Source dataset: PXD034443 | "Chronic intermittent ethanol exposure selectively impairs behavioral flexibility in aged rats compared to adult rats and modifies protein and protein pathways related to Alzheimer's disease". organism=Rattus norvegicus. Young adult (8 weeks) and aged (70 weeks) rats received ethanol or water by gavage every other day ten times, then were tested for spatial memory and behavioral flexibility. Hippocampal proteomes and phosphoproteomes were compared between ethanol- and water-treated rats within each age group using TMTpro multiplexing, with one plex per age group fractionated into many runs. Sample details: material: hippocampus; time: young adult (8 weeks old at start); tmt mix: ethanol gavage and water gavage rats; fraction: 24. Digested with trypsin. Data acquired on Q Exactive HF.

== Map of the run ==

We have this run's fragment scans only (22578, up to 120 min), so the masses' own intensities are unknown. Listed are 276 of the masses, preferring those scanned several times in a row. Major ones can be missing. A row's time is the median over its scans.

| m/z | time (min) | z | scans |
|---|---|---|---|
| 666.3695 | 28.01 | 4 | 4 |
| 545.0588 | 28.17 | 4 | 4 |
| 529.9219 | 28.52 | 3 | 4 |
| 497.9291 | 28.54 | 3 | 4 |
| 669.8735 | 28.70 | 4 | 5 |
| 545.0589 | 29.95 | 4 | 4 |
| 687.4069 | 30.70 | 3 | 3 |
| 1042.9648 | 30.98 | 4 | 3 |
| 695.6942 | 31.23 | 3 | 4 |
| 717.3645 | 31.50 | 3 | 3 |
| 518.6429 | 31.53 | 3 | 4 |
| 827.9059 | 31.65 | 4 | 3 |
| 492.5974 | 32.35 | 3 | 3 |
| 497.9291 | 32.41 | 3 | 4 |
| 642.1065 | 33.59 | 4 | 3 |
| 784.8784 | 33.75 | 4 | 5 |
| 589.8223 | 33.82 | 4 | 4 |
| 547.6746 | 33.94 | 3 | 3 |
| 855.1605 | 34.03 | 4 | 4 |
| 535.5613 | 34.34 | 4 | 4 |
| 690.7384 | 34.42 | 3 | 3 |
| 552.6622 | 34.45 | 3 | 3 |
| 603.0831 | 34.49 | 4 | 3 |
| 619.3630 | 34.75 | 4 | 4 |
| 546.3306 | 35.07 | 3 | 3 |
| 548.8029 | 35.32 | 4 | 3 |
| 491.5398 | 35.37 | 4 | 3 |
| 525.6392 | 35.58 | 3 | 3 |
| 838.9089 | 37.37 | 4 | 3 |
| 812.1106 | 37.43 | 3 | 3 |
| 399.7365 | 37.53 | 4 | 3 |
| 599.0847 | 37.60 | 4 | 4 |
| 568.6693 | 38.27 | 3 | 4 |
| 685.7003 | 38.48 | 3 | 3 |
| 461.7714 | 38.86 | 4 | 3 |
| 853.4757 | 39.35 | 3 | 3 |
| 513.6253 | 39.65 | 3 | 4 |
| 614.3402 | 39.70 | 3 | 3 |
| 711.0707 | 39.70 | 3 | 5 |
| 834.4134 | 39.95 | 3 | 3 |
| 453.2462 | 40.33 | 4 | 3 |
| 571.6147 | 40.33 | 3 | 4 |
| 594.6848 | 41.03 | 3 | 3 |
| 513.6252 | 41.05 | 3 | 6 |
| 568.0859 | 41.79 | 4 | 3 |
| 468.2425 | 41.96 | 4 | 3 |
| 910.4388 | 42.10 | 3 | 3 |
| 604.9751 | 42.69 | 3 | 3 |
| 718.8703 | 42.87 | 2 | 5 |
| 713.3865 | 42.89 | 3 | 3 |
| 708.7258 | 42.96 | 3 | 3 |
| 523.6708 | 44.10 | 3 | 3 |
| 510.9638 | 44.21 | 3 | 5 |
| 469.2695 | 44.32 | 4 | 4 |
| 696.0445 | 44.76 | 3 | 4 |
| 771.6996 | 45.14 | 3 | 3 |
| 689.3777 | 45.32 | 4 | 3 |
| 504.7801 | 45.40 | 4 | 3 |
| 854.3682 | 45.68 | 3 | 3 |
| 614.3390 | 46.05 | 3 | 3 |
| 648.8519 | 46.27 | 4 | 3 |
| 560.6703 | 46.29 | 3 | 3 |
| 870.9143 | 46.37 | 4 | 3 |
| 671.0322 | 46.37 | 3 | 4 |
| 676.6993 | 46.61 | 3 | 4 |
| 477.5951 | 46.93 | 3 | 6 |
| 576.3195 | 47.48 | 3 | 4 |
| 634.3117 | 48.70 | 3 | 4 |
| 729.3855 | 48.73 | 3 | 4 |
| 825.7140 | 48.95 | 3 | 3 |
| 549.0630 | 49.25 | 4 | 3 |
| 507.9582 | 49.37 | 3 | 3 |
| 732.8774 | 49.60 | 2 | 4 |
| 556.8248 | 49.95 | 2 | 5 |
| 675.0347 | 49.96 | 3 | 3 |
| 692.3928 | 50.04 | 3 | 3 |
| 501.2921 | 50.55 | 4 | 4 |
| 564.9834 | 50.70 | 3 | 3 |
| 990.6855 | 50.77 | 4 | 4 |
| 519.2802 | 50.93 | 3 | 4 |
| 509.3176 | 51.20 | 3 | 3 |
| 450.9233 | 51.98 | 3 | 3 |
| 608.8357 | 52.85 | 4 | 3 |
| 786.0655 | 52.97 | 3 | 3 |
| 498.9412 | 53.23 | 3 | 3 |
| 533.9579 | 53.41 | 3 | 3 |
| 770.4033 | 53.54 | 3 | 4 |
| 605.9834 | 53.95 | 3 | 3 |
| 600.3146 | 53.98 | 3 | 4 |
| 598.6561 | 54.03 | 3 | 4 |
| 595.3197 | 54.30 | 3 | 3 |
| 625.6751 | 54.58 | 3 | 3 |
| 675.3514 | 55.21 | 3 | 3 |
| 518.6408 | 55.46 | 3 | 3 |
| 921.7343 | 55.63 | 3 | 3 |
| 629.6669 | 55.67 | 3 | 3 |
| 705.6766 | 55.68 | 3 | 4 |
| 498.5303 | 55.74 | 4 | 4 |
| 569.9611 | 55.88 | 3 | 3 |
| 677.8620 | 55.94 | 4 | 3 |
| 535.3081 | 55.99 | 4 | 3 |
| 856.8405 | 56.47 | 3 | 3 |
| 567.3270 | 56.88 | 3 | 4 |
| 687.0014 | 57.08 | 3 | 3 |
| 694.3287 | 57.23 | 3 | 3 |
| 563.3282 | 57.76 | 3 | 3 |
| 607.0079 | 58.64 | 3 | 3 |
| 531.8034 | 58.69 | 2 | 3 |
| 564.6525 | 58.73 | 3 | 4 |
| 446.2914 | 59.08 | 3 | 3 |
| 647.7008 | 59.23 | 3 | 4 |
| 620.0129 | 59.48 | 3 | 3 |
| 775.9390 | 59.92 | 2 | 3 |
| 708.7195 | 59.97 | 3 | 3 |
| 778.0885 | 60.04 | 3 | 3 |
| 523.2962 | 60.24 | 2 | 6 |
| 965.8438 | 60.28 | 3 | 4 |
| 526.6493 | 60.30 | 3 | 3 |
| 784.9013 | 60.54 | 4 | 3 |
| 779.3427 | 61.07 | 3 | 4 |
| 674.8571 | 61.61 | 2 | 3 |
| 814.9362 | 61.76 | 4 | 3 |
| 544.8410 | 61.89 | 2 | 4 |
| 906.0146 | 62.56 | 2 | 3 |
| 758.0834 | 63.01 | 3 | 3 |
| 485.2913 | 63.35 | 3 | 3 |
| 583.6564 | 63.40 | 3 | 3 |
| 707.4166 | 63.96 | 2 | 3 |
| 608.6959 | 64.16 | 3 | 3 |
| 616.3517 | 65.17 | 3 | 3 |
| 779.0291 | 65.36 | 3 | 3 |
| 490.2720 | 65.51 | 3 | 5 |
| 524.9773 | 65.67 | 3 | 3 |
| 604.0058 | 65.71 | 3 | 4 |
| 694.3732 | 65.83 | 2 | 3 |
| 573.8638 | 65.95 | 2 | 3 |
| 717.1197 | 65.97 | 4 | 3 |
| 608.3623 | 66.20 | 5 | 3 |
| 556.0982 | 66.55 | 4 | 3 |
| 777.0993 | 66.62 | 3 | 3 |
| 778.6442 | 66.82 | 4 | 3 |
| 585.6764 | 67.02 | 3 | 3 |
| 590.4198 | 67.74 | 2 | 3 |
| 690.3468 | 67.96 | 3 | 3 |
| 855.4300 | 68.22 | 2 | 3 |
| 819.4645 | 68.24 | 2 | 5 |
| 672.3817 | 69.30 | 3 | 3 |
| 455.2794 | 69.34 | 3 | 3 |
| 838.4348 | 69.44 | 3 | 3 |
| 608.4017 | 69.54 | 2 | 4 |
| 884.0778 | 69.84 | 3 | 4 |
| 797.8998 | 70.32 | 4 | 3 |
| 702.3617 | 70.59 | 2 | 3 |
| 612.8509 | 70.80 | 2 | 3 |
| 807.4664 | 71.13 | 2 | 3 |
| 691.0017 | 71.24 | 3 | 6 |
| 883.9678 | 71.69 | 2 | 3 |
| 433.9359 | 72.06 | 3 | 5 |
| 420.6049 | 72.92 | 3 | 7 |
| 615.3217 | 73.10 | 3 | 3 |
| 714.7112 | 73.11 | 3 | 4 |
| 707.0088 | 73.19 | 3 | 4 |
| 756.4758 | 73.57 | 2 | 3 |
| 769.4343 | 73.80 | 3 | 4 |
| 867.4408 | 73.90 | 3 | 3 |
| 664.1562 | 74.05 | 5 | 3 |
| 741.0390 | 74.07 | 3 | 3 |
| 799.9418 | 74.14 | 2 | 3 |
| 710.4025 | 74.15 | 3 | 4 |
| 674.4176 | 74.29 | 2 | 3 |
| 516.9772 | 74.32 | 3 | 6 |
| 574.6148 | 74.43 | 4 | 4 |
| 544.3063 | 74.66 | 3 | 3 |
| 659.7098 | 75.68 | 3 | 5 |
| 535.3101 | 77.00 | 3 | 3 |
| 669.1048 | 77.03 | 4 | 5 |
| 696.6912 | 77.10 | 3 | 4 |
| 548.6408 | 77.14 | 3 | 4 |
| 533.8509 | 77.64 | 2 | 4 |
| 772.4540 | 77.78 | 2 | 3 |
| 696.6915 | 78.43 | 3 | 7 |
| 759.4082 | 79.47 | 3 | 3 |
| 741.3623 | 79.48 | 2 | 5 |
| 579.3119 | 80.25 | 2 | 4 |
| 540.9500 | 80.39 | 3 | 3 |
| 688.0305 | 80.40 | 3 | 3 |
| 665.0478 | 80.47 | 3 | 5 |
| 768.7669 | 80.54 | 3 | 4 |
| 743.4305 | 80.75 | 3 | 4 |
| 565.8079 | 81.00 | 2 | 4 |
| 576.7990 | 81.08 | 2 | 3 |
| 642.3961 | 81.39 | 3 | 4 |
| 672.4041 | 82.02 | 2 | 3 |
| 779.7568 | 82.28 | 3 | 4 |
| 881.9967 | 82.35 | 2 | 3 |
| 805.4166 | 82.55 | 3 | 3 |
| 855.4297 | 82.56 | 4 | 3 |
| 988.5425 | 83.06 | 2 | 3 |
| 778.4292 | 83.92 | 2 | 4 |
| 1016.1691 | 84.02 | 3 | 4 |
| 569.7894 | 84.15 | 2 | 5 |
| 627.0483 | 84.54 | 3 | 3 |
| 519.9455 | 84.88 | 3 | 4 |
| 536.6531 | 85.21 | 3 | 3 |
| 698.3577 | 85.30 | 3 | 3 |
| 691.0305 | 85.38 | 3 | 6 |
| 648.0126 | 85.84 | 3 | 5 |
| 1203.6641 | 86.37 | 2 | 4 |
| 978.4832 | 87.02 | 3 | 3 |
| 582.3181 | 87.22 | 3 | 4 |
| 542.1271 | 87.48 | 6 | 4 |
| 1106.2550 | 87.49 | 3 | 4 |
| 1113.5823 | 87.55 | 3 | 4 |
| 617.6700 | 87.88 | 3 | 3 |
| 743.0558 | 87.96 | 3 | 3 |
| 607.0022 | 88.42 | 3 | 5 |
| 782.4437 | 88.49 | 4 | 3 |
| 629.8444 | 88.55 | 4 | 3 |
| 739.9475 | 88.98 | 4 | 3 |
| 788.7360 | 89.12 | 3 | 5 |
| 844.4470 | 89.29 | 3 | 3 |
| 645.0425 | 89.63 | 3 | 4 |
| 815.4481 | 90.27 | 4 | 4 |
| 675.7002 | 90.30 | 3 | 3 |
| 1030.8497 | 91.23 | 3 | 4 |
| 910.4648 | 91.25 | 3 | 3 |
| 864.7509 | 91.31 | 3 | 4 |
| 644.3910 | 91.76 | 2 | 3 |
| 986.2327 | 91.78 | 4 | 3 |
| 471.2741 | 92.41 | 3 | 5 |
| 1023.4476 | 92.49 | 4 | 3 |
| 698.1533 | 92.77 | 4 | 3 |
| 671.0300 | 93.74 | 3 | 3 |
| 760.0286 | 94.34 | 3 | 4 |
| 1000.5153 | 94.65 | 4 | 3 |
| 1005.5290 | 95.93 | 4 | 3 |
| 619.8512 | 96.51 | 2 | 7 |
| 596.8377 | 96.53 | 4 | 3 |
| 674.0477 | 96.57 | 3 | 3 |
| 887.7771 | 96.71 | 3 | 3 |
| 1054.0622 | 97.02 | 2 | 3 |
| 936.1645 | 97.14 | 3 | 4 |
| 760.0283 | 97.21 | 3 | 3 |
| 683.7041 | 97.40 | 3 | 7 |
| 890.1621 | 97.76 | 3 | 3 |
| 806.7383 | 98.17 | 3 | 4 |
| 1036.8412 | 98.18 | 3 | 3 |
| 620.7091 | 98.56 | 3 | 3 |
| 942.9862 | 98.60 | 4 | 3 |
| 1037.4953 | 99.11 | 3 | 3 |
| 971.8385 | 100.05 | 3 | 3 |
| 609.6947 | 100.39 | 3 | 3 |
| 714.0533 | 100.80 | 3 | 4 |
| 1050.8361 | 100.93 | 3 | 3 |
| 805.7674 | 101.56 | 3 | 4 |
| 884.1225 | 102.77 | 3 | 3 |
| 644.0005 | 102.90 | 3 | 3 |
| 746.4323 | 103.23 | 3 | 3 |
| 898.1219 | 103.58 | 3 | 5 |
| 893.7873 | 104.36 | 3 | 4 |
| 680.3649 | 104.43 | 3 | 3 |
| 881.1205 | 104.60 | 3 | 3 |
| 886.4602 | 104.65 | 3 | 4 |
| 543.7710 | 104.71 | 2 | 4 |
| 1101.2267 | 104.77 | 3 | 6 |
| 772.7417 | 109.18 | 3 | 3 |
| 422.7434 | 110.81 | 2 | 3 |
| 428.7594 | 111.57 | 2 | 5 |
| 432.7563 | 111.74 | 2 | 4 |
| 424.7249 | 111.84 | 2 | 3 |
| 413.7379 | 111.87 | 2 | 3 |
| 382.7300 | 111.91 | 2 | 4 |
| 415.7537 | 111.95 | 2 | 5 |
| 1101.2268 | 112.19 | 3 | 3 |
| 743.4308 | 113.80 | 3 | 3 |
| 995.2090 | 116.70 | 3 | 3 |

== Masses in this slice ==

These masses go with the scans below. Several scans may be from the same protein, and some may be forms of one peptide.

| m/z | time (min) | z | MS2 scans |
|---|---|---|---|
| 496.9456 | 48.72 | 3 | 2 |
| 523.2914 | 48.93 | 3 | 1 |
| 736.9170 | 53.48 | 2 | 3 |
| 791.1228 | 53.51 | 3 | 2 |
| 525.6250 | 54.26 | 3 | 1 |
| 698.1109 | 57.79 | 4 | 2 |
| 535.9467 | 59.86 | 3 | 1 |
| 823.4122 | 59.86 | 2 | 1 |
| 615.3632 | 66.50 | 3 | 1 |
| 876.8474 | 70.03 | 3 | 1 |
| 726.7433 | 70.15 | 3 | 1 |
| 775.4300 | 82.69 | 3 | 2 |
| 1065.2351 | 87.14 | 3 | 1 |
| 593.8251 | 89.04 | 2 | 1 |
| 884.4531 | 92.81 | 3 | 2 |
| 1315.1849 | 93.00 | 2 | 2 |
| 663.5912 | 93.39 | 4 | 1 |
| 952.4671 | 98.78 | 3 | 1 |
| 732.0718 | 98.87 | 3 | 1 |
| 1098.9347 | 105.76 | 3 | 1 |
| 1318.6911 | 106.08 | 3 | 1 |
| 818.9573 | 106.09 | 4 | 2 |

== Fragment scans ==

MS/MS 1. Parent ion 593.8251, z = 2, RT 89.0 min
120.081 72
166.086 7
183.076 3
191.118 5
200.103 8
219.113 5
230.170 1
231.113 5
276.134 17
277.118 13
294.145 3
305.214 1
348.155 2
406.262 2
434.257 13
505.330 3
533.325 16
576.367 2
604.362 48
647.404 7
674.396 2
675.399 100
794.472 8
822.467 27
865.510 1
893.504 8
Plausible peptides:
1. [TMTpro]-EVAAFAQF (confidence 0.99)
Peak annotations: 675.399 (b4) | 120.081 (Imm-F) | 604.362 (b3) | 822.467 (b5) | 276.134 (y2-H2O) | 533.325 (b2) | 277.118 (y2-NH3) | 434.257 (b1) | 893.504 (b6) | 794.472 (a5) | 200.103 (internal-AQ) | 166.086 (y1) | 647.404 (a4) | 191.118 (internal-AF-CO) | 219.113 (internal-AF) | 505.330 (a2) | 294.145 (y2) | 406.262 (a1) | 576.367 (a3) | 348.155 (y3-NH3) | 865.510 (a6) | 305.214 (whole tag)

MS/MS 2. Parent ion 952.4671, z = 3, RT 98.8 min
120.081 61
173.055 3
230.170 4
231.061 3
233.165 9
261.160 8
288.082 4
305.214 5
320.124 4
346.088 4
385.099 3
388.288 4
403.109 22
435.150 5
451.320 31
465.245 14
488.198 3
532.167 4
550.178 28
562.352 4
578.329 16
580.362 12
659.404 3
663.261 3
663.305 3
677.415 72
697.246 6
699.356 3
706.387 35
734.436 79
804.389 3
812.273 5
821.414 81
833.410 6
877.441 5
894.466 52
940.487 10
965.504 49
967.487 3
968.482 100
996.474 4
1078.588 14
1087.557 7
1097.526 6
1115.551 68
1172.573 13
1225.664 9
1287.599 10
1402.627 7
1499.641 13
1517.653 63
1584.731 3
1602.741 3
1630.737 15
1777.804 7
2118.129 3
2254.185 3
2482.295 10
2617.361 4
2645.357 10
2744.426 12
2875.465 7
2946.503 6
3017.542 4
Plausible peptides:
1. [TMTpro]-C[Carbamidomethyl]LQDFFGDDDIFIAC[Carbamidomethyl]GPEK[TMTpro] (confidence 0.99)
Peak annotations: 968.482 (b5) | 821.414 (b4) | 734.436 (y4) | 677.415 (y3) | 1115.551 (b6) | 1517.653 (b10) | 120.081 (Imm-F) | 894.466 (y5) | 965.504 (y6) | 706.387 (b3) | 451.320 (y1) | 403.109 (internal-GDDD) | 578.329 (b2) | 1630.737 (b11) | 465.245 (b1) | 1078.588 (y7) | 1172.573 (b7) | 1499.641 (b10-H2O) | 580.362 (y2) | 940.487 (a5) | 1287.599 (b8) | 233.165 (internal-IF-CO) | 1225.664 (y8) | 261.160 (internal-IF) | 1087.557 (a6) | 1777.804 (b12) | 1402.627 (b9) | 833.410 (y12-H2O++) | 305.214 (whole tag) | 435.150 (internal-FGDD) | 877.441 (y5-NH3) | 320.124 (internal-FGD) | 288.082 (internal-GDD) | 562.352 (y2-H2O) | 346.088 (internal-DDD) | 659.404 (y3-H2O) | 1602.741 (a11) | 804.389 (b4-NH3) | 173.055 (internal-GD) | 231.061 (internal-DD)

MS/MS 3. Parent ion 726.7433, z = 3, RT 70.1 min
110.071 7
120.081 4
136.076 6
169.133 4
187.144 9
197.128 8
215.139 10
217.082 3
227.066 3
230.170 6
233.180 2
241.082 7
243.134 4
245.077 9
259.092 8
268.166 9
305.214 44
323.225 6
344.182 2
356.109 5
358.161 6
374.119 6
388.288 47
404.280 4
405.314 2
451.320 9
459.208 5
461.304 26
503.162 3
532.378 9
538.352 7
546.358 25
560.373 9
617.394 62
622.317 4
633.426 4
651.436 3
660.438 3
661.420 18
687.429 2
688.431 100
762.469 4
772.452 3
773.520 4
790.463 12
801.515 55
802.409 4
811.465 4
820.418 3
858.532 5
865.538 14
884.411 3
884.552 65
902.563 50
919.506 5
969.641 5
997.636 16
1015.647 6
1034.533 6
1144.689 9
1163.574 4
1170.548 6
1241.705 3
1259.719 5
Plausible peptides:
1. [TMTpro]-QLAALTLEDEEE[Dehydrated]VK[TMTpro] (confidence 0.65)
2. [TMTpro]-QLAALTLEDEE[Dehydrated]EVK[TMTpro] (confidence 0.05)
Peak annotations, taking the likeliest candidate: 688.431 (b4) | 884.552 (b6-H2O) | 617.394 (b3) | 801.515 (b5) | 902.563 (b6) | 305.214 (whole tag) | 546.358 (b2) | 661.420 (y3) | 997.636 (b7-H2O) | 790.463 (y4) | 215.139 (internal-LT) | 451.320 (y1) | 532.378 (y2-H2O) | 245.077 (internal-ED) | 1144.689 (b8) | 187.144 (internal-LT-CO) | 259.092 (internal-EE) | 197.128 (internal-LT-H2O) | 241.082 (internal-EE[Dehydrated]) | 1034.533 (y6) | 358.161 (internal-LED) | 1015.647 (b7) | 374.119 (internal-EDE) | 919.506 (y5) | 356.109 (internal-EDE-H2O) | 1259.719 (b9) | 459.208 (internal-TLED) | 243.134 (internal-LE) | 773.520 (a5) | 1163.574 (y7) | 227.066 (internal-ED-H2O) | 217.082 (internal-ED-CO) | 772.452 (y4-H2O) | 503.162 (internal-EDEE) | 1241.705 (b9-H2O) | 660.438 (a4) | 344.182 (internal-TLE)

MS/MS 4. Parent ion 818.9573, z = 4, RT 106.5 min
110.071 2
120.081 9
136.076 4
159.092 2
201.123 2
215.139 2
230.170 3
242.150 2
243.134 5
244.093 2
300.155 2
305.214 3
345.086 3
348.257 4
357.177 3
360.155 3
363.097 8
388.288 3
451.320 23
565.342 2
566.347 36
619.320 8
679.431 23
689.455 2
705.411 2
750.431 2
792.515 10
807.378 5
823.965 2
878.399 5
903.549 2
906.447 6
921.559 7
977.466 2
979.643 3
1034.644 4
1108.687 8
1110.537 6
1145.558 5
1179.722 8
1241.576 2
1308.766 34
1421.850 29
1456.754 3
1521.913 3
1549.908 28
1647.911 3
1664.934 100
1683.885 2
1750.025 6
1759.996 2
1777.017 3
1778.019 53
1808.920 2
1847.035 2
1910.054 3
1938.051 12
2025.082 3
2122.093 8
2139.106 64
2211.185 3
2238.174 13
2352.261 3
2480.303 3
Plausible peptides:
1. [TMTpro]-EK[TMTpro]IEAELQDIC[Carbamidomethyl]SDVLELLDK[TMTpro] (confidence 0.99)
Peak annotations: 1664.934 (b9) | 1778.019 (b10) | 566.347 (y2) | 1308.766 (b6) | 1421.850 (b7) | 1549.908 (b8) | 679.431 (y3) | 451.320 (y1) | 1938.051 (b11) | 792.515 (y4) | 1179.722 (b5) | 363.097 (internal-C[Carbamidomethyl]SD) | 2122.093 (b13-H2O) | 1108.687 (b4) | 921.559 (y5) | 1750.025 (a10) | 243.134 (internal-IE) | 1034.644 (y6) | 345.086 (internal-C[Carbamidomethyl]SD-H2O) | 305.214 (whole tag) | 979.643 (b3) | 1910.054 (a11) | 1647.911 (b9-NH3) | 1521.913 (a8) | 2025.082 (b12) | 2352.261 (b15) | 357.177 (internal-LQD) | 244.093 (internal-QD) | 1759.996 (b10-H2O) | 215.139 (internal-IE-CO) | 823.965 (b9-H2O++) | 903.549 (y5-H2O) | 242.150 (internal-LQ)

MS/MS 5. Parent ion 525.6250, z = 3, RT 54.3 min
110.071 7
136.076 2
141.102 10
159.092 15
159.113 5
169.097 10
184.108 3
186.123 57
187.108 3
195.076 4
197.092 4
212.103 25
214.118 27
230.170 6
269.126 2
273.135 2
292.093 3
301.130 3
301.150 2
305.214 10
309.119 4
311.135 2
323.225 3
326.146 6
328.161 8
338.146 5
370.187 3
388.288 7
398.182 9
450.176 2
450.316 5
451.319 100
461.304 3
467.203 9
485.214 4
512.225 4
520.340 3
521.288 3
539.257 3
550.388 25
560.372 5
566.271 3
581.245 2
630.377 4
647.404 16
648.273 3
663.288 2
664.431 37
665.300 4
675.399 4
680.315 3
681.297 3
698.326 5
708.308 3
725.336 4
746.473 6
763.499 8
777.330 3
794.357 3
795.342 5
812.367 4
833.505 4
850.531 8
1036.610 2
Plausible peptides:
1. NVNPNWSVNVK[TMTpro] (confidence 0.99)
Peak annotations: 451.319 (y1) | 186.123 (a2) | 664.431 (y3) | 214.118 (b2) | 212.103 (internal-NP) | 550.388 (y2) | 647.404 (y3-NH3) | 159.092 (Imm-W) | 169.097 (internal-SV-H2O) | 305.214 (whole tag) | 398.182 (internal-PNW) | 850.531 (y5) | 763.499 (y4) | 328.161 (b3) | 746.473 (y4-NH3) | 326.146 (internal-NPN) | 795.342 (b7-NH3) | 159.113 (internal-SV-CO) | 698.326 (internal-PNWSVN) | 812.367 (b7) | 725.336 (b6) | 833.505 (y5-NH3) | 197.092 (b2-NH3) | 485.214 (internal-PNWS) | 512.225 (internal-NPNW) | 539.257 (b5) | 708.308 (b6-NH3) | 794.357 (b7-H2O) | 301.130 (internal-NW) | 187.108 (internal-SV) | 184.108 (internal-NP-CO) | 1036.610 (y6) | 273.135 (internal-NW-CO) | 311.135 (b3-NH3) | 301.150 (internal-SVN)

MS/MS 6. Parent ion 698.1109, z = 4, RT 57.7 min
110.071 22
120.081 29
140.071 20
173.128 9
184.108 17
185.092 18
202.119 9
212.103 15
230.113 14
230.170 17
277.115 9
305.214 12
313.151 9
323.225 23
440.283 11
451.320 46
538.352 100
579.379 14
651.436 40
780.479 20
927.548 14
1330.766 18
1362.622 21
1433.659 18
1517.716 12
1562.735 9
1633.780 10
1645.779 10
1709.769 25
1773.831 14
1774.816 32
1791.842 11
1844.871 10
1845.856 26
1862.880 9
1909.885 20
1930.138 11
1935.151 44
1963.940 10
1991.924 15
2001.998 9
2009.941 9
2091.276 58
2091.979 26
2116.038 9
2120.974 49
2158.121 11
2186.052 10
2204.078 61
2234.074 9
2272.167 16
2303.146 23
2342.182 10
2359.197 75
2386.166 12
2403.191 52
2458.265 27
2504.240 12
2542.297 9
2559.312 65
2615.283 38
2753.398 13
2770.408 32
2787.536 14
Plausible peptides:
1. [TMTpro]-QTTVSNSQQAYQEAFEISK[TMTpro] + a sodium ion in place of a proton (+21.982 Da) (site open) (confidence 0.40)
Peak annotations: 538.352 (y2) | 2120.974 (b16-H2O) | 451.320 (y1) | 651.436 (y3) | 1774.816 (b13-NH3) | 120.081 (Imm-F) | 1845.856 (b14-NH3) | 780.479 (y4) | 1991.924 (b15-H2O) | 927.548 (y5) | 1773.831 (b13-H2O) | 305.214 (whole tag) | 1791.842 (b13) | 1844.871 (b14-H2O) | 2009.941 (b15) | 1862.880 (b14) | 2234.074 (b17-H2O)

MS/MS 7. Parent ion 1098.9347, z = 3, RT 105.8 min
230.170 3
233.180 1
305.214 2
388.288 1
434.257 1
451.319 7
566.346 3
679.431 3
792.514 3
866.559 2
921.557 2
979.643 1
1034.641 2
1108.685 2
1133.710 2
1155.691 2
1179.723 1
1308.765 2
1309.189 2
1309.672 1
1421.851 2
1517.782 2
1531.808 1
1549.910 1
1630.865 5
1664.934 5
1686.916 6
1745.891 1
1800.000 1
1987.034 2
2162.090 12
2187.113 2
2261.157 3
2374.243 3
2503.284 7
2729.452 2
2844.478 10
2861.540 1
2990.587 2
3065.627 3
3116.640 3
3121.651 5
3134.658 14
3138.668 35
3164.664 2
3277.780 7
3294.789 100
Compared with scan 4, the neutral mass is about 21.98 Da heavier. The peaks in common include that scan's b8, b9, y1, y2, y3, y4, y5 and y6. Moved by the same mass: that scan's b15 to 2374.243.
Plausible peptides:
1. [TMTpro]-EK[TMTpro]IEAELQDIC[Carbamidomethyl]SDVLELLDK[TMTpro] + a sodium ion in place of a proton (+21.982 Da) (site open) (confidence 0.90)
Peak annotations: 3294.789 (precursor) | 2162.090 (b13) | 2844.478 (b19) | 451.319 (y1) | 2503.284 (b16) | 1664.934 (b9) | 1630.865 (y11) | 2261.157 (b14) | 792.514 (y4) | 566.346 (y2) | 679.431 (y3) | 2374.243 (b15) | 1108.685 (b4) | 1133.710 (y7) | 921.557 (y5) | 2729.452 (b18) | 1034.641 (y6) | 1308.765 (b6) | 1517.782 (y10) | 305.214 (whole tag) | 1987.034 (y14) | 866.559 (b2) | 1421.851 (b7) | 2187.113 (y16) | 1745.891 (y12) | 979.643 (b3) | 1549.910 (b8) | 434.257 (b1) | 2861.540 (y19) | 1179.723 (b5)

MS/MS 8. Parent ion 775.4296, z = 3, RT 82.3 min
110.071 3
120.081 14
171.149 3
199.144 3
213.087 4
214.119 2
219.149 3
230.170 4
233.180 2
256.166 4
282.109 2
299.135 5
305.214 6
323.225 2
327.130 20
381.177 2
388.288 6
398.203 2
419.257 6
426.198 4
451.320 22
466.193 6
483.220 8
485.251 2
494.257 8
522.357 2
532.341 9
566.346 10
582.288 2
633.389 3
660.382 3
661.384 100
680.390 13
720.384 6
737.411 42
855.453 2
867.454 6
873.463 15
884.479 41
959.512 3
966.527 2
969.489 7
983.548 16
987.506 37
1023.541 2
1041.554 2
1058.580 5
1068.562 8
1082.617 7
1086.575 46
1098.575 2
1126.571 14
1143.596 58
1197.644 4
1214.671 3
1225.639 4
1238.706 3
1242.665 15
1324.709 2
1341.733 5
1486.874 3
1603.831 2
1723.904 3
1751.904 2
Plausible peptides:
1. [TMTpro]-NLEPDNVGVVVFGNDK[TMTpro] (confidence 0.99)
Peak annotations: 661.384 (b3) | 1143.596 (b8) | 1086.575 (b7) | 737.411 (y4) | 884.479 (y5) | 987.506 (b6) | 451.320 (y1) | 327.130 (internal-PDN) | 983.548 (y6) | 1242.665 (b9) | 873.463 (b5) | 120.081 (Imm-F) | 1126.571 (b8-NH3) | 680.390 (y3) | 566.346 (y2) | 532.341 (b2) | 1068.562 (b7-H2O) | 483.220 (internal-PDNVG) | 1082.617 (y7) | 969.489 (b6-H2O) | 419.257 (b1) | 867.454 (y5-NH3) | 305.214 (whole tag) | 720.384 (y4-NH3) | 1058.580 (a7) | 1341.733 (b10) | 1225.639 (b9-NH3) | 213.087 (internal-PD) | 426.198 (internal-PDNV) | 256.166 (internal-VGV) | 633.389 (a3) | 171.149 (internal-VV-CO) | 959.512 (a6) | 199.144 (internal-VV) | 1214.671 (a9) | 660.382 (y10-H2O++) | 1238.706 (y9) | 855.453 (b5-H2O) | 214.119 (internal-NV) | 1324.709 (b10-NH3) | 966.527 (y6-NH3) | 582.288 (internal-PDNVGV)

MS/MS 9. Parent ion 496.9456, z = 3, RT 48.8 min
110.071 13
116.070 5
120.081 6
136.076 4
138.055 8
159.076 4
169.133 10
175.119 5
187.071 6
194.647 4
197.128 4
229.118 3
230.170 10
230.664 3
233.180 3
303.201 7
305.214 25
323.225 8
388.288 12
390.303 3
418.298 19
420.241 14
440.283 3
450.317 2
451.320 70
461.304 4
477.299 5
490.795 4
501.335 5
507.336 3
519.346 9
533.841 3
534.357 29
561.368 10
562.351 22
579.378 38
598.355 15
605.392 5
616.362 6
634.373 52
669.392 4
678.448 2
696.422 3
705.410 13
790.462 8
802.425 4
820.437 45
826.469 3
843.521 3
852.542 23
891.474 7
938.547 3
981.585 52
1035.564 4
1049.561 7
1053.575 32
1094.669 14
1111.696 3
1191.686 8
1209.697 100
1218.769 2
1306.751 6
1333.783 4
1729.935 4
Plausible peptides:
1. [TMTpro]-LTDADAM[Oxidation]K[TMTpro] (confidence 0.99)
Peak annotations: 451.320 (y1) | 634.373 (b3) | 820.437 (b5) | 534.357 (y2-CH4SO) | 305.214 (whole tag) | 418.298 (b1) | 598.355 (y2) | 705.410 (b4) | 519.346 (b2) | 891.474 (b6) | 616.362 (b3-H2O) | 605.392 (y3-CH4SO) | 501.335 (b2-H2O) | 802.425 (b5-H2O) | 669.392 (y3) | 390.303 (a1)

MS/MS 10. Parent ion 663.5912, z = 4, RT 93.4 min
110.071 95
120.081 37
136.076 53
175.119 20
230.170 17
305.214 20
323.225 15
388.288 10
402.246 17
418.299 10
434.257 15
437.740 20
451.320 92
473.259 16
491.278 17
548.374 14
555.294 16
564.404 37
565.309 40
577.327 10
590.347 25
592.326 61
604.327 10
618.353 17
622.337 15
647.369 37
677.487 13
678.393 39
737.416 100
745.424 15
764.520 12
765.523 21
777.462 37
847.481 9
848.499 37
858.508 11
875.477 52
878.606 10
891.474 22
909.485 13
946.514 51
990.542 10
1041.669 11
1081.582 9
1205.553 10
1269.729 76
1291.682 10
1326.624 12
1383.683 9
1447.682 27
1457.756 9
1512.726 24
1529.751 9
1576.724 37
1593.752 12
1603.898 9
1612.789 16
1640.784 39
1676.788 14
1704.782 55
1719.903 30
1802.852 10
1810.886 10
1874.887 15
Plausible peptides:
1. [TMTpro]-QGQYSPM[Oxidation]AIEEQVAVIYAGVR plus a sodium ion in place of a proton (+21.982 Da), site not determined (confidence 0.80)
2. [TMTpro]-QGQYSP[Oxidation]MAIEEQVAVIYAGVR and a sodium ion in place of a proton (+21.982 Da), position not fixed by the fragments (confidence 0.10)
Peak annotations, taking the likeliest candidate: 1704.782 (b12) | 136.076 (Imm-Y) | 565.309 (y5) | 678.393 (y6) | 1640.784 (b12-CH4SO) | 848.499 (y8) | 777.462 (y7) | 1576.724 (b11) | 1719.903 (y16-CH4SO) | 1447.682 (b10) | 1512.726 (b11-CH4SO) | 305.214 (whole tag) | 175.119 (y1) | 618.353 (b3) | 402.246 (y4) | 1874.887 (b14) | 1676.788 (a12) | 1810.886 (b14-CH4SO) | 1383.683 (b10-CH4SO)

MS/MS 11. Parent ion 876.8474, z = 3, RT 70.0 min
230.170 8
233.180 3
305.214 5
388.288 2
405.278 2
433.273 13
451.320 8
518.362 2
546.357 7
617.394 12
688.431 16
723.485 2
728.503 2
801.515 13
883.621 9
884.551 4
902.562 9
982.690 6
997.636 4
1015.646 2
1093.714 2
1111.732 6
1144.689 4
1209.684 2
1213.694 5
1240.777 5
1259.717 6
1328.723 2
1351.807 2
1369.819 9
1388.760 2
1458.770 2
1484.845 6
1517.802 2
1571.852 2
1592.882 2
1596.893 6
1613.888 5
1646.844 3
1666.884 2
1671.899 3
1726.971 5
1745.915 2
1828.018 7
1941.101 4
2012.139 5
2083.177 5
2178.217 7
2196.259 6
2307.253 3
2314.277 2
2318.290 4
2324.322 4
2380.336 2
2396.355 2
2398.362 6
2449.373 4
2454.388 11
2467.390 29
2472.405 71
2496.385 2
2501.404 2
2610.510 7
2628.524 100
Plausible peptides:
1. [TMTpro]-QLAALTLEDEEEVK[TMTpro]K[TMTpro] (confidence 0.99)
Peak annotations: 2628.524 (precursor) | 688.431 (b4) | 433.273 (b1) | 801.515 (b5) | 617.394 (b3) | 902.562 (b6) | 883.621 (y2) | 1369.819 (y6) | 451.320 (y1) | 546.357 (b2) | 1828.018 (y10) | 2178.217 (b14) | 1111.732 (y4) | 1484.845 (y7) | 1259.717 (b9) | 982.690 (y3) | 2196.259 (y14) | 1613.888 (y8) | 2083.177 (y13) | 305.214 (whole tag) | 1240.777 (y5) | 1726.971 (y9) | 2012.139 (y12) | 884.551 (b6-H2O) | 1144.689 (b8) | 1941.101 (y11) | 997.636 (b7-H2O) | 1646.844 (b12) | 1745.915 (b13) | 1015.646 (b7) | 405.278 (a1) | 1517.802 (b11) | 1388.760 (b10) | 1351.807 (y6-H2O) | 518.362 (a2) | 1093.714 (y4-H2O)

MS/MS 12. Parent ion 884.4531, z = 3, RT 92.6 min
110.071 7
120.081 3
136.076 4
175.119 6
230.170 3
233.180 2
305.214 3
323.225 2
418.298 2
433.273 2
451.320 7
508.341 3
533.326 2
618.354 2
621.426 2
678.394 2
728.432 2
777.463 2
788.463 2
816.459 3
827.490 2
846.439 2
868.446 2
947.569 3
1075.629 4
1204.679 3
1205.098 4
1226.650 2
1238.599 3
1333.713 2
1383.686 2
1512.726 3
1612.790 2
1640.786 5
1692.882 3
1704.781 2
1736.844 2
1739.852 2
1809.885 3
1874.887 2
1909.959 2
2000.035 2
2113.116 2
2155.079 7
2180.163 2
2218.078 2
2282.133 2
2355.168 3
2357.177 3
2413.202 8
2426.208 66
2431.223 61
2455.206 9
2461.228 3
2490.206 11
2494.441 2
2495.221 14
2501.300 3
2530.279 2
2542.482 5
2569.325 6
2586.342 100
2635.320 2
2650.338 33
Plausible peptides:
1. [TMTpro]-QGQYSPM[Oxidation]AIEEQVAVIYAGVR plus a sodium ion in place of a proton (+21.982 Da), site not determined (confidence 0.40)
Peak annotations: 2155.079 (y20-CH4SO) | 175.119 (y1) | 1640.786 (b12-CH4SO) | 1075.629 (y10) | 136.076 (Imm-Y) | 1512.726 (b11-CH4SO) | 305.214 (whole tag) | 1204.679 (y11) | 947.569 (y9) | 1704.781 (b12) | 1909.959 (b15-CH4SO) | 1383.686 (b10-CH4SO) | 1874.887 (b14) | 1739.852 (b13-CH4SO) | 777.463 (y7) | 433.273 (b1) | 868.446 (b5) | 678.394 (y6) | 618.354 (b3)

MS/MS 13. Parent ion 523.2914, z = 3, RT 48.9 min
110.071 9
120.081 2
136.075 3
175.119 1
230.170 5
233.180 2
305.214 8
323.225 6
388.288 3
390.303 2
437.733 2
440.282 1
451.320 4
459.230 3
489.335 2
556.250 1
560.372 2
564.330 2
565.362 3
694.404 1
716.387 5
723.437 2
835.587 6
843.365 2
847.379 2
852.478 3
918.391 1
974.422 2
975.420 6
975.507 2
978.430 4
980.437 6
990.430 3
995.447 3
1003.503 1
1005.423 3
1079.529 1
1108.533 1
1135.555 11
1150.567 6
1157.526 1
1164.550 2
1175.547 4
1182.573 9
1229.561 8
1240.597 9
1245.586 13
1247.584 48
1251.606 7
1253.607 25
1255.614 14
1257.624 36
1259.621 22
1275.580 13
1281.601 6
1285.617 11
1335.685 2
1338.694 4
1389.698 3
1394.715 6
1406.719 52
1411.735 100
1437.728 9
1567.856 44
Plausible peptides:
1. [TMTpro]-IAAYEEGGK[TMTpro] and a sodium ion in place of a proton (+21.982 Da), position not fixed by the fragments (confidence 0.40)
Peak annotations: 1567.856 (precursor) | 305.214 (whole tag) | 1150.567 (y8) | 716.387 (y4) | 451.320 (y1) | 852.478 (b5) | 565.362 (y3) | 136.075 (Imm-Y) | 975.507 (a6) | 489.335 (b2) | 560.372 (b3) | 390.303 (a1) | 723.437 (b4) | 1003.503 (b6) | 1079.529 (y7)

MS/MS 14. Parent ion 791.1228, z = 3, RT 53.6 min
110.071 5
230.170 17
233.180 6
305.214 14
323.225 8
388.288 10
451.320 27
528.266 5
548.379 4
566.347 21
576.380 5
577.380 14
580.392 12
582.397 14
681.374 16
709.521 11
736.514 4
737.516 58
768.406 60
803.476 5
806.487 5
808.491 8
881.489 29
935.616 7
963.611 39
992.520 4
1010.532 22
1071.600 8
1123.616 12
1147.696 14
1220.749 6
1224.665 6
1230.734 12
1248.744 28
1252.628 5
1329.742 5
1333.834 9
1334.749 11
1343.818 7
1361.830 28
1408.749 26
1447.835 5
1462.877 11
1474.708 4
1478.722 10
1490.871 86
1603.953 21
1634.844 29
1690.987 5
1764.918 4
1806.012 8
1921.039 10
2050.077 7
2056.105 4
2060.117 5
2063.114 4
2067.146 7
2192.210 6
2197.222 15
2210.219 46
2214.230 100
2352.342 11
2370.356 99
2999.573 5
Plausible peptides:
1. [TMTpro]-K[TMTpro]PEPSTLEISDDK[TMTpro] (confidence 0.99)
Peak annotations: 1490.871 (b8) | 768.406 (y4) | 737.516 (b1) | 963.611 (b3) | 1634.844 (y12) | 881.489 (y5) | 1248.744 (b6) | 1361.830 (b7) | 451.320 (y1) | 1408.749 (y10) | 1010.532 (y6) | 566.347 (y2) | 1603.953 (b9) | 681.374 (y3) | 305.214 (whole tag) | 1147.696 (b5) | 1230.734 (b6-H2O) | 1123.616 (y7) | 709.521 (a1) | 1462.877 (a8) | 1921.039 (b12) | 1333.834 (a7) | 1806.012 (b11) | 1343.818 (b7-H2O) | 935.616 (a3) | 1220.749 (a6) | 1224.665 (y8) | 1690.987 (b10) | 528.266 (internal-PSTLE) | 992.520 (y6-H2O)

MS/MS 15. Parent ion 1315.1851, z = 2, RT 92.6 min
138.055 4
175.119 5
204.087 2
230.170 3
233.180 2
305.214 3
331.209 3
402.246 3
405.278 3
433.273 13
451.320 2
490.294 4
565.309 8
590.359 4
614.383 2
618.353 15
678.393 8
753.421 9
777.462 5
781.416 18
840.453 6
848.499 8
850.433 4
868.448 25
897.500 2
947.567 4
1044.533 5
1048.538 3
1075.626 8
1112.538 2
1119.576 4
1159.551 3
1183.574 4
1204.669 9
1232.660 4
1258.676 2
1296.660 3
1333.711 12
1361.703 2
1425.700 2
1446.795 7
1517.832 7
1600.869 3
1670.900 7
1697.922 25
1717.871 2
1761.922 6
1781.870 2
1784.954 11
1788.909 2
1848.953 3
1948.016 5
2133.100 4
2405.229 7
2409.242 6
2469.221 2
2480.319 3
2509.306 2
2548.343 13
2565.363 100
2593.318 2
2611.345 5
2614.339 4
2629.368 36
Plausible peptides:
1. [TMTpro]-QGQYSPM[Oxidation]AIEEQVAVIYAGVR (confidence 0.99)
Peak annotations: 2629.368 (precursor) | 868.448 (b5) | 1697.922 (y16-CH4SO) | 781.416 (b4) | 618.353 (b3) | 433.273 (b1) | 1333.711 (y12) | 1784.954 (y17-CH4SO) | 1204.669 (y11) | 753.421 (a4) | 848.499 (y8) | 678.393 (y6) | 1075.626 (y10) | 565.309 (y5) | 1517.832 (y14) | 1446.795 (y13) | 1761.922 (y16) | 840.453 (a5) | 175.119 (y1) | 1948.016 (y18-CH4SO) | 777.462 (y7) | 850.433 (b5-H2O) | 490.294 (b2) | 590.359 (a3) | 2133.100 (y20-CH4SO) | 1232.660 (b9-CH4SO) | 947.567 (y9) | 1119.576 (b8-CH4SO) | 1183.574 (b8) | 402.246 (y4) | 405.278 (a1) | 1848.953 (y17) | 305.214 (whole tag) | 1600.869 (y15-CH4SO) | 1048.538 (b7-CH4SO) | 1296.660 (b9) | 331.209 (y3) | 1717.871 (b13-CH4SO) | 1361.703 (b10-CH4SO) | 1112.538 (b7) | 1425.700 (b10) | 1788.909 (b14-CH4SO) | 1781.870 (b13)

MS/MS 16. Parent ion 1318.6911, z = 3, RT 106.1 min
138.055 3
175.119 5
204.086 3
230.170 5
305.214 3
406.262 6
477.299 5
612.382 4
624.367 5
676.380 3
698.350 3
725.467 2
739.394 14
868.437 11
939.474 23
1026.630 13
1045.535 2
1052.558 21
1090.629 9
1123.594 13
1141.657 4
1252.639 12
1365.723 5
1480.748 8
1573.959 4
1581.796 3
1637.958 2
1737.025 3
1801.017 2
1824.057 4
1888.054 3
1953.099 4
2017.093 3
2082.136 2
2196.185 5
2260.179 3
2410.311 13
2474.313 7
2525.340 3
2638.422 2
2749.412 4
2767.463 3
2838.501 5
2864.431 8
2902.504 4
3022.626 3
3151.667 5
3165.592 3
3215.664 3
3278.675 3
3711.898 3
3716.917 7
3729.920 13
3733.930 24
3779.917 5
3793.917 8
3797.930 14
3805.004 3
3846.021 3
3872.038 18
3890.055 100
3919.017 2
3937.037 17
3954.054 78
Plausible peptides:
1. [TMTpro]-TAFDEAIAELDTLNEESYK[TMTpro]DSTLIM[Oxidation]QLLR (confidence 0.99)
Peak annotations: 3954.054 (precursor) | 939.474 (b6) | 1052.558 (b7) | 739.394 (b4) | 1123.594 (b8) | 1026.630 (y9-CH4SO) | 2410.311 (y18-CH4SO) | 1252.639 (b9) | 868.437 (b5) | 1090.629 (y9) | 1480.748 (b11) | 2864.431 (b20) | 2474.313 (y18) | 406.262 (b1) | 175.119 (y1) | 2838.501 (y22-CH4SO) | 624.367 (b3) | 477.299 (b2) | 1365.723 (b10) | 3779.917 (b28) | 2196.185 (y16-CH4SO) | 3151.667 (y25-CH4SO) | 1141.657 (y10-CH4SO) | 1824.057 (y13-CH4SO) | 612.382 (y5-CH4SO) | 2902.504 (y22) | 2749.412 (b19) | 1573.959 (y11-CH4SO) | 1953.099 (y14-CH4SO) | 2017.093 (y14) | 305.214 (whole tag) | 2260.179 (y16) | 3165.592 (b23) | 3215.664 (y25) | 1737.025 (y12-CH4SO) | 676.380 (y5) | 3278.675 (b24) | 1888.054 (y13) | 2767.463 (y21-CH4SO) | 1581.796 (b12) | 3022.626 (y24-CH4SO) | 2525.340 (y19-CH4SO) | 725.467 (y6-CH4SO) | 2638.422 (y20-CH4SO) | 2082.136 (y15-CH4SO) | 1637.958 (y11) | 1801.017 (y12)

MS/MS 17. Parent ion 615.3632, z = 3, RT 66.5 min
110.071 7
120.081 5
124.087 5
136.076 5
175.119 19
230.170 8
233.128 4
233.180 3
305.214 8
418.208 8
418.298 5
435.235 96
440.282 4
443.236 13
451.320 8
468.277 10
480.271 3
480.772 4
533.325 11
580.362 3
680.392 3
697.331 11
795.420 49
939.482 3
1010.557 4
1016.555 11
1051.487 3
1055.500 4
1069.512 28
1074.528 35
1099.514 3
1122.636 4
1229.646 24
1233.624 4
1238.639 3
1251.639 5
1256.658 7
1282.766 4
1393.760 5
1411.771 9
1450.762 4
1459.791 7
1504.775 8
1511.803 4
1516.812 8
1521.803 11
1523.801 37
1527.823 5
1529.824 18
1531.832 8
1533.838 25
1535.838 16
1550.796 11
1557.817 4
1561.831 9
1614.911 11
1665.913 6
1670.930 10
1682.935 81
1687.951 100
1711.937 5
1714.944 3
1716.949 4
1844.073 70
Plausible peptides: not identified

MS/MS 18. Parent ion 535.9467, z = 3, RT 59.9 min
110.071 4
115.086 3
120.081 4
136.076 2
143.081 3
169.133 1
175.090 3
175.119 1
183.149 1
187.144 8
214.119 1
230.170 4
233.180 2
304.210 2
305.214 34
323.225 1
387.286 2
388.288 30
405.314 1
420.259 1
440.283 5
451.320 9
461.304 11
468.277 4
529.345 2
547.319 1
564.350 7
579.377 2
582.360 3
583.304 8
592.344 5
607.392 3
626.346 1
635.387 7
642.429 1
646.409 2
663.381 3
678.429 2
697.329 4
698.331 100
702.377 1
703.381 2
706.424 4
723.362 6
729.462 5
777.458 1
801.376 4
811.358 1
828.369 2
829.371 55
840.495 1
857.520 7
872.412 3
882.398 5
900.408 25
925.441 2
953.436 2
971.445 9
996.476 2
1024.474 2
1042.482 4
Plausible peptides: unidentified

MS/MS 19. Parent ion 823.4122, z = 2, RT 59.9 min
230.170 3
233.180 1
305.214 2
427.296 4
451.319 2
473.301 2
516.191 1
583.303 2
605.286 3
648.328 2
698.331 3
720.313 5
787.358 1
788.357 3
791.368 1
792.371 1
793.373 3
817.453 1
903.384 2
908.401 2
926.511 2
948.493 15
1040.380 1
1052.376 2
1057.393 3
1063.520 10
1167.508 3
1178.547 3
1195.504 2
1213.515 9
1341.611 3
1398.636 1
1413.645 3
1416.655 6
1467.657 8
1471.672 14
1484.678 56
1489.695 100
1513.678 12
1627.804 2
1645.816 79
Plausible peptides:
1. [TMTpro]-YDDMAAAMK[TMTpro], carrying a sodium ion in place of a proton (+21.982 Da) at an undetermined site (confidence 0.40)
Peak annotations: 1645.816 (precursor) | 1063.520 (y7) | 720.313 (b3) | 1178.547 (y8) | 1167.508 (a8) | 1195.504 (b8) | 305.214 (whole tag) | 451.319 (y1) | 926.511 (y6) | 583.303 (b2)

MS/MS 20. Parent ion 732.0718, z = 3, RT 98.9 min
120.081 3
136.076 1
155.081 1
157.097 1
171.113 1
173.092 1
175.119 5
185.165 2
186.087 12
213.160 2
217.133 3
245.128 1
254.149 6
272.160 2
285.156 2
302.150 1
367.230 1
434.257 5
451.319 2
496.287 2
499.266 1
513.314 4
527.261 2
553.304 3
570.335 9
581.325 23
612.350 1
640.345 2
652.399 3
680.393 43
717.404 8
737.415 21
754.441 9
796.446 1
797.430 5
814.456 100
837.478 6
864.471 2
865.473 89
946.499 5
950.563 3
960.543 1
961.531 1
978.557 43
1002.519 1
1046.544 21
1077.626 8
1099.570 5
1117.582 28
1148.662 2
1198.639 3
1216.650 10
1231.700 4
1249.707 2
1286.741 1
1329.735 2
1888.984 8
Plausible peptides:
1. [TMTpro]-EFVGQLVATMPFGPGALR (confidence 0.99)
Peak annotations: 814.456 (y8) | 865.473 (b5) | 680.393 (b3) | 978.557 (b6) | 1117.582 (y11) | 581.325 (b2) | 737.415 (b4) | 1046.544 (y10) | 186.087 (internal-GQ) | 1216.650 (y12) | 570.335 (y6) | 1077.626 (b7) | 1888.984 (b16-H2O) | 717.404 (y7) | 837.478 (a5) | 254.149 (internal-VAT-H2O) | 434.257 (b1) | 797.430 (y8-NH3) | 175.119 (y1) | 1099.570 (y11-H2O) | 513.314 (y5) | 1231.700 (b9-H2O) | 217.133 (internal-PF-CO) | 120.081 (Imm-F) | 553.304 (y6-NH3) | 1198.639 (y12-H2O) | 950.563 (a6) | 652.399 (a3) | 496.287 (y5-NH3) | 1329.735 (y13) | 527.261 (internal-PFGPGA) | 185.165 (internal-LV-CO) | 1148.662 (b8) | 213.160 (internal-LV) | 272.160 (internal-VAT) | 1249.707 (b9) | 285.156 (internal-VGQ) | 961.531 (b6-NH3) | 302.150 (internal-PFG) | 245.128 (internal-PF) | 173.092 (internal-AT) | 960.543 (b6-H2O) | 157.097 (internal-VG) | 155.081 (internal-GP) | 171.113 (internal-VA)

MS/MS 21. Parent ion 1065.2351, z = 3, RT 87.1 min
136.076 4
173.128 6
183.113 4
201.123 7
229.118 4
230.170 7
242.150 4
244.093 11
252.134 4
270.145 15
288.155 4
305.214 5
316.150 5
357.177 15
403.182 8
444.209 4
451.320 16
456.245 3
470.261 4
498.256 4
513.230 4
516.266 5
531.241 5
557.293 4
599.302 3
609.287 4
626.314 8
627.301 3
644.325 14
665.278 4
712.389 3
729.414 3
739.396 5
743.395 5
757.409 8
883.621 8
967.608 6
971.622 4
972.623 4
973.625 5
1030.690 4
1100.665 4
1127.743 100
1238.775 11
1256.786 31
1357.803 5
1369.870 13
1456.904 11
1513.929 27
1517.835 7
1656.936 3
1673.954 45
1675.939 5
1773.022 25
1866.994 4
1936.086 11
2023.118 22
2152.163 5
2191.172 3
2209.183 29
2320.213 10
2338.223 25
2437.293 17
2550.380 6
Plausible peptides:
1. ISSLDQLVEGESYVC[Carbamidomethyl]GSIEPFK[TMTpro]K[TMTpro] (confidence 0.99)
Peak annotations: 1127.743 (y4) | 1673.954 (y9) | 1256.786 (y5) | 2209.183 (y14) | 1513.929 (y8) | 2338.223 (y15) | 1773.022 (y10) | 2023.118 (y12) | 2437.293 (y16) | 451.320 (y1) | 270.145 (b3-H2O) | 357.177 (internal-LDQ) | 644.325 (b6) | 1369.870 (y6) | 1238.775 (y5-H2O) | 1936.086 (y11) | 244.093 (internal-DQ) | 1456.904 (y7) | 2320.213 (y15-H2O) | 757.409 (b7) | 883.621 (y2) | 403.182 (internal-SSLD) | 626.314 (b6-H2O) | 201.123 (b2) | 173.128 (a2) | 2550.380 (y17) | 2152.163 (y13) | 316.150 (internal-SLD) | 739.396 (b7-H2O) | 516.266 (b5) | 305.214 (whole tag) | 470.261 (internal-LDQL) | 444.209 (internal-SLDQ) | 183.113 (b2-H2O) | 1030.690 (y3) | 242.150 (internal-QL) | 288.155 (b3) | 136.076 (Imm-Y) | 229.118 (internal-LD) | 498.256 (b5-H2O) | 456.245 (internal-DQLV) | 2191.172 (y14-H2O) | 729.414 (a7) | 1656.936 (y9-NH3) | 627.301 (b6-NH3)

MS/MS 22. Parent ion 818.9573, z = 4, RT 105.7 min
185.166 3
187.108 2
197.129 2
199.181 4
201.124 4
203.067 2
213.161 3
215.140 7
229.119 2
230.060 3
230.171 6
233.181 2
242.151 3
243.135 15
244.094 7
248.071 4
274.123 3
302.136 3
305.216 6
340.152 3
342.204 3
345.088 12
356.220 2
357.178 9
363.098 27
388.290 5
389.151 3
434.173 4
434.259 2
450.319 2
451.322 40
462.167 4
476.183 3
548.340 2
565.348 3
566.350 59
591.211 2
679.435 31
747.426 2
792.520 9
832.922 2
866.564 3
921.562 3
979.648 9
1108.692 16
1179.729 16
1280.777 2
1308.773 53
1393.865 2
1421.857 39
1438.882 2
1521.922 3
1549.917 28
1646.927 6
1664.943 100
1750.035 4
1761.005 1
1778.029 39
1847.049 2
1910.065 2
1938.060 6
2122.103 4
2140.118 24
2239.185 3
Same precursor as scan 4. Shared peaks include scan 4's b9, b10, b11, y1, y2, y3, y4 and y5.
Plausible peptides:
1. [TMTpro]-EK[TMTpro]IEAELQDIC[Carbamidomethyl]SDVLELLDK[TMTpro] (confidence 0.99)
Peak annotations: 1664.943 (b9) | 566.350 (y2) | 1308.773 (b6) | 451.322 (y1) | 1421.857 (b7) | 1778.029 (b10) | 679.435 (y3) | 1549.917 (b8) | 363.098 (internal-C[Carbamidomethyl]SD) | 2140.118 (b13) | 1179.729 (b5) | 1108.692 (b4) | 243.135 (internal-IE) | 345.088 (internal-C[Carbamidomethyl]SD-H2O) | 792.520 (y4) | 979.648 (b3) | 357.178 (internal-LQD) | 244.094 (internal-QD) | 215.140 (internal-IE-CO) | 1938.060 (b11) | 305.216 (whole tag) | 1646.927 (b9-H2O) | 1750.035 (a10) | 201.124 (internal-DI-CO) | 2122.103 (b13-H2O) | 248.071 (internal-C[Carbamidomethyl]S) | 462.167 (internal-C[Carbamidomethyl]SDV) | 866.564 (b2) | 921.562 (y5) | 476.183 (internal-DIC[Carbamidomethyl]S) | 2239.185 (b14) | 185.166 (internal-VL-CO) | 302.136 (internal-SDV) | 389.151 (internal-DIC[Carbamidomethyl]) | 1521.922 (a8) | 213.161 (internal-VL) | 274.123 (internal-IC[Carbamidomethyl]) | 342.204 (internal-VLE) | 230.060 (internal-C[Carbamidomethyl]S-H2O) | 242.151 (internal-LQ) | 356.220 (internal-LEL) | 434.259 (b1) | 548.340 (y2-H2O) | 1280.777 (a6) | 203.067 (internal-SD) | 229.119 (internal-DI) | 1910.065 (a11) | 1393.865 (a7) | 1761.005 (b10-NH3)

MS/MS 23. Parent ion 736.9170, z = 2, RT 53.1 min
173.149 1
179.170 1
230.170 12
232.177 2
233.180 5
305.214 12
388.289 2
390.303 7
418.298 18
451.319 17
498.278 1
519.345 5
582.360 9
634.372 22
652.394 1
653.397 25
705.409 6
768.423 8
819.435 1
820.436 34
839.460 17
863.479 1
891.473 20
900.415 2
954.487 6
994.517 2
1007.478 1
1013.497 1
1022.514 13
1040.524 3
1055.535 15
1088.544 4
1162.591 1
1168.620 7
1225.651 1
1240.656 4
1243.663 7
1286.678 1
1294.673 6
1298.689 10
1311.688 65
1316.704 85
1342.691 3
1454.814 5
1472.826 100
Compared with scan 9, this peptide measures about 16.00 Da lighter. Shared peaks include that scan's b1, b2, b3, b4, b5, b6 and y1. Shifted by that mass: that scan's y2 to 582.360, y3 to 653.397.
Plausible peptides:
1. [TMTpro]-LTDADAMK[TMTpro] (confidence 0.99)
Peak annotations: 1472.826 (precursor) | 820.436 (b5) | 653.397 (y3) | 634.372 (b3) | 891.473 (b6) | 418.298 (b1) | 451.319 (y1) | 839.460 (y5) | 1055.535 (y7) | 1022.514 (b7) | 305.214 (whole tag) | 582.360 (y2) | 768.423 (y4) | 390.303 (a1) | 705.409 (b4) | 954.487 (y6) | 519.345 (b2) | 994.517 (a7) | 863.479 (a6)

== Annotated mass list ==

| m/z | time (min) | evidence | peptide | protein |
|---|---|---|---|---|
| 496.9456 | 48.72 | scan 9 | [TMTpro]-LTDADAM[Oxidation]K[TMTpro] | Atp5f1a |
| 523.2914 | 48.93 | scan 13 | [TMTpro]-IAAYEEGGK[TMTpro], carrying a sodium ion in place of a proton (+21.982 Da) at an undetermined site (only a guess) | Plcb1, if the peptide is right |
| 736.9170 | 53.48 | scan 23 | [TMTpro]-LTDADAMK[TMTpro] | Atp5f1a |
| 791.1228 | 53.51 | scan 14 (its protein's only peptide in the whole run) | [TMTpro]-K[TMTpro]PEPSTLEISDDK[TMTpro] | Otud4 (rests on one peptide) |
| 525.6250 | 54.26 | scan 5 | NVNPNWSVNVK[TMTpro] | Dclk1 |
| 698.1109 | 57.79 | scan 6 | [TMTpro]-QTTVSNSQQAYQEAFEISK[TMTpro] with a sodium ion in place of a proton (+21.982 Da) (unlocalised) (only a guess) | Ywhab, if the peptide is right |
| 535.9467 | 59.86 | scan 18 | no label | - |
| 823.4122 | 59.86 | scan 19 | [TMTpro]-YDDMAAAMK[TMTpro] + a sodium ion in place of a proton (+21.982 Da) (site open) (only a guess) | Ywhab (or a close relative), if the peptide is right |
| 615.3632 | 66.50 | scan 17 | no label | - |
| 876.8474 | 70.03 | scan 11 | [TMTpro]-QLAALTLEDEEEVK[TMTpro]K[TMTpro] | Plcb1 |
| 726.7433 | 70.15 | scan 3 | [TMTpro]-QLAALTLEDEEE[Dehydrated]VK[TMTpro] (uncertain) | Plcb1, if the peptide is right |
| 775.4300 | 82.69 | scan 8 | [TMTpro]-NLEPDNVGVVVFGNDK[TMTpro] | Atp5f1a |
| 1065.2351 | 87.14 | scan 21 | ISSLDQLVEGESYVC[Carbamidomethyl]GSIEPFK[TMTpro]K[TMTpro] | Dclk1 |
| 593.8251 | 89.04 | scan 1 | [TMTpro]-EVAAFAQF | Atp5f1a |
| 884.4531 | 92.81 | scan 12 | [TMTpro]-QGQYSPM[Oxidation]AIEEQVAVIYAGVR with a sodium ion in place of a proton (+21.982 Da); the site is not settled (only a guess) | Atp5f1a, if the peptide is right |
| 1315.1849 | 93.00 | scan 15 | [TMTpro]-QGQYSPM[Oxidation]AIEEQVAVIYAGVR | Atp5f1a |
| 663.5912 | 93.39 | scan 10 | [TMTpro]-QGQYSPM[Oxidation]AIEEQVAVIYAGVR + a sodium ion in place of a proton (+21.982 Da) (site open) (site uncertain) | Atp5f1a |
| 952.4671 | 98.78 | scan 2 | [TMTpro]-C[Carbamidomethyl]LQDFFGDDDIFIAC[Carbamidomethyl]GPEK[TMTpro] | Dclk1 |
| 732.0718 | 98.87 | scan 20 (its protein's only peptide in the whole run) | [TMTpro]-EFVGQLVATMPFGPGALR | Vwa1 (rests on one peptide) |
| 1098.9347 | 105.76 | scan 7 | [TMTpro]-EK[TMTpro]IEAELQDIC[Carbamidomethyl]SDVLELLDK[TMTpro], carrying a sodium ion in place of a proton (+21.982 Da) at an undetermined site | Ywhab |
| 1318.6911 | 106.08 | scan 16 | [TMTpro]-TAFDEAIAELDTLNEESYK[TMTpro]DSTLIM[Oxidation]QLLR | Ywhab |
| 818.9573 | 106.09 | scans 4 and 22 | [TMTpro]-EK[TMTpro]IEAELQDIC[Carbamidomethyl]SDVLELLDK[TMTpro] | Ywhab |

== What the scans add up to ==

- Scans 1, 8, 9, 10, 15 and 23: 4 peptides of ATP synthase F(1) complex subunit alpha, mitochondrial (Atp5f1a, P15999). These scans cover residues 108-123, 263-270, 442-449 and 473-493 of its 553 residues. Scan 12 may belong here too.
- Scans 2, 5 and 21: 3 peptides of Serine/threonine-protein kinase DCLK1 (Dclk1, A0A8I5ZWQ8). These scans cover residues 117-139, 145-155 and 244-262 of its 756 residues.
- Scans 4, 7, 16 and 22: 2 peptides of 14-3-3 protein beta/alpha (Ywhab, P35213). These scans cover residues 86-105 and 196-224 of its 246 residues. Scans 6 and 19 may belong here too.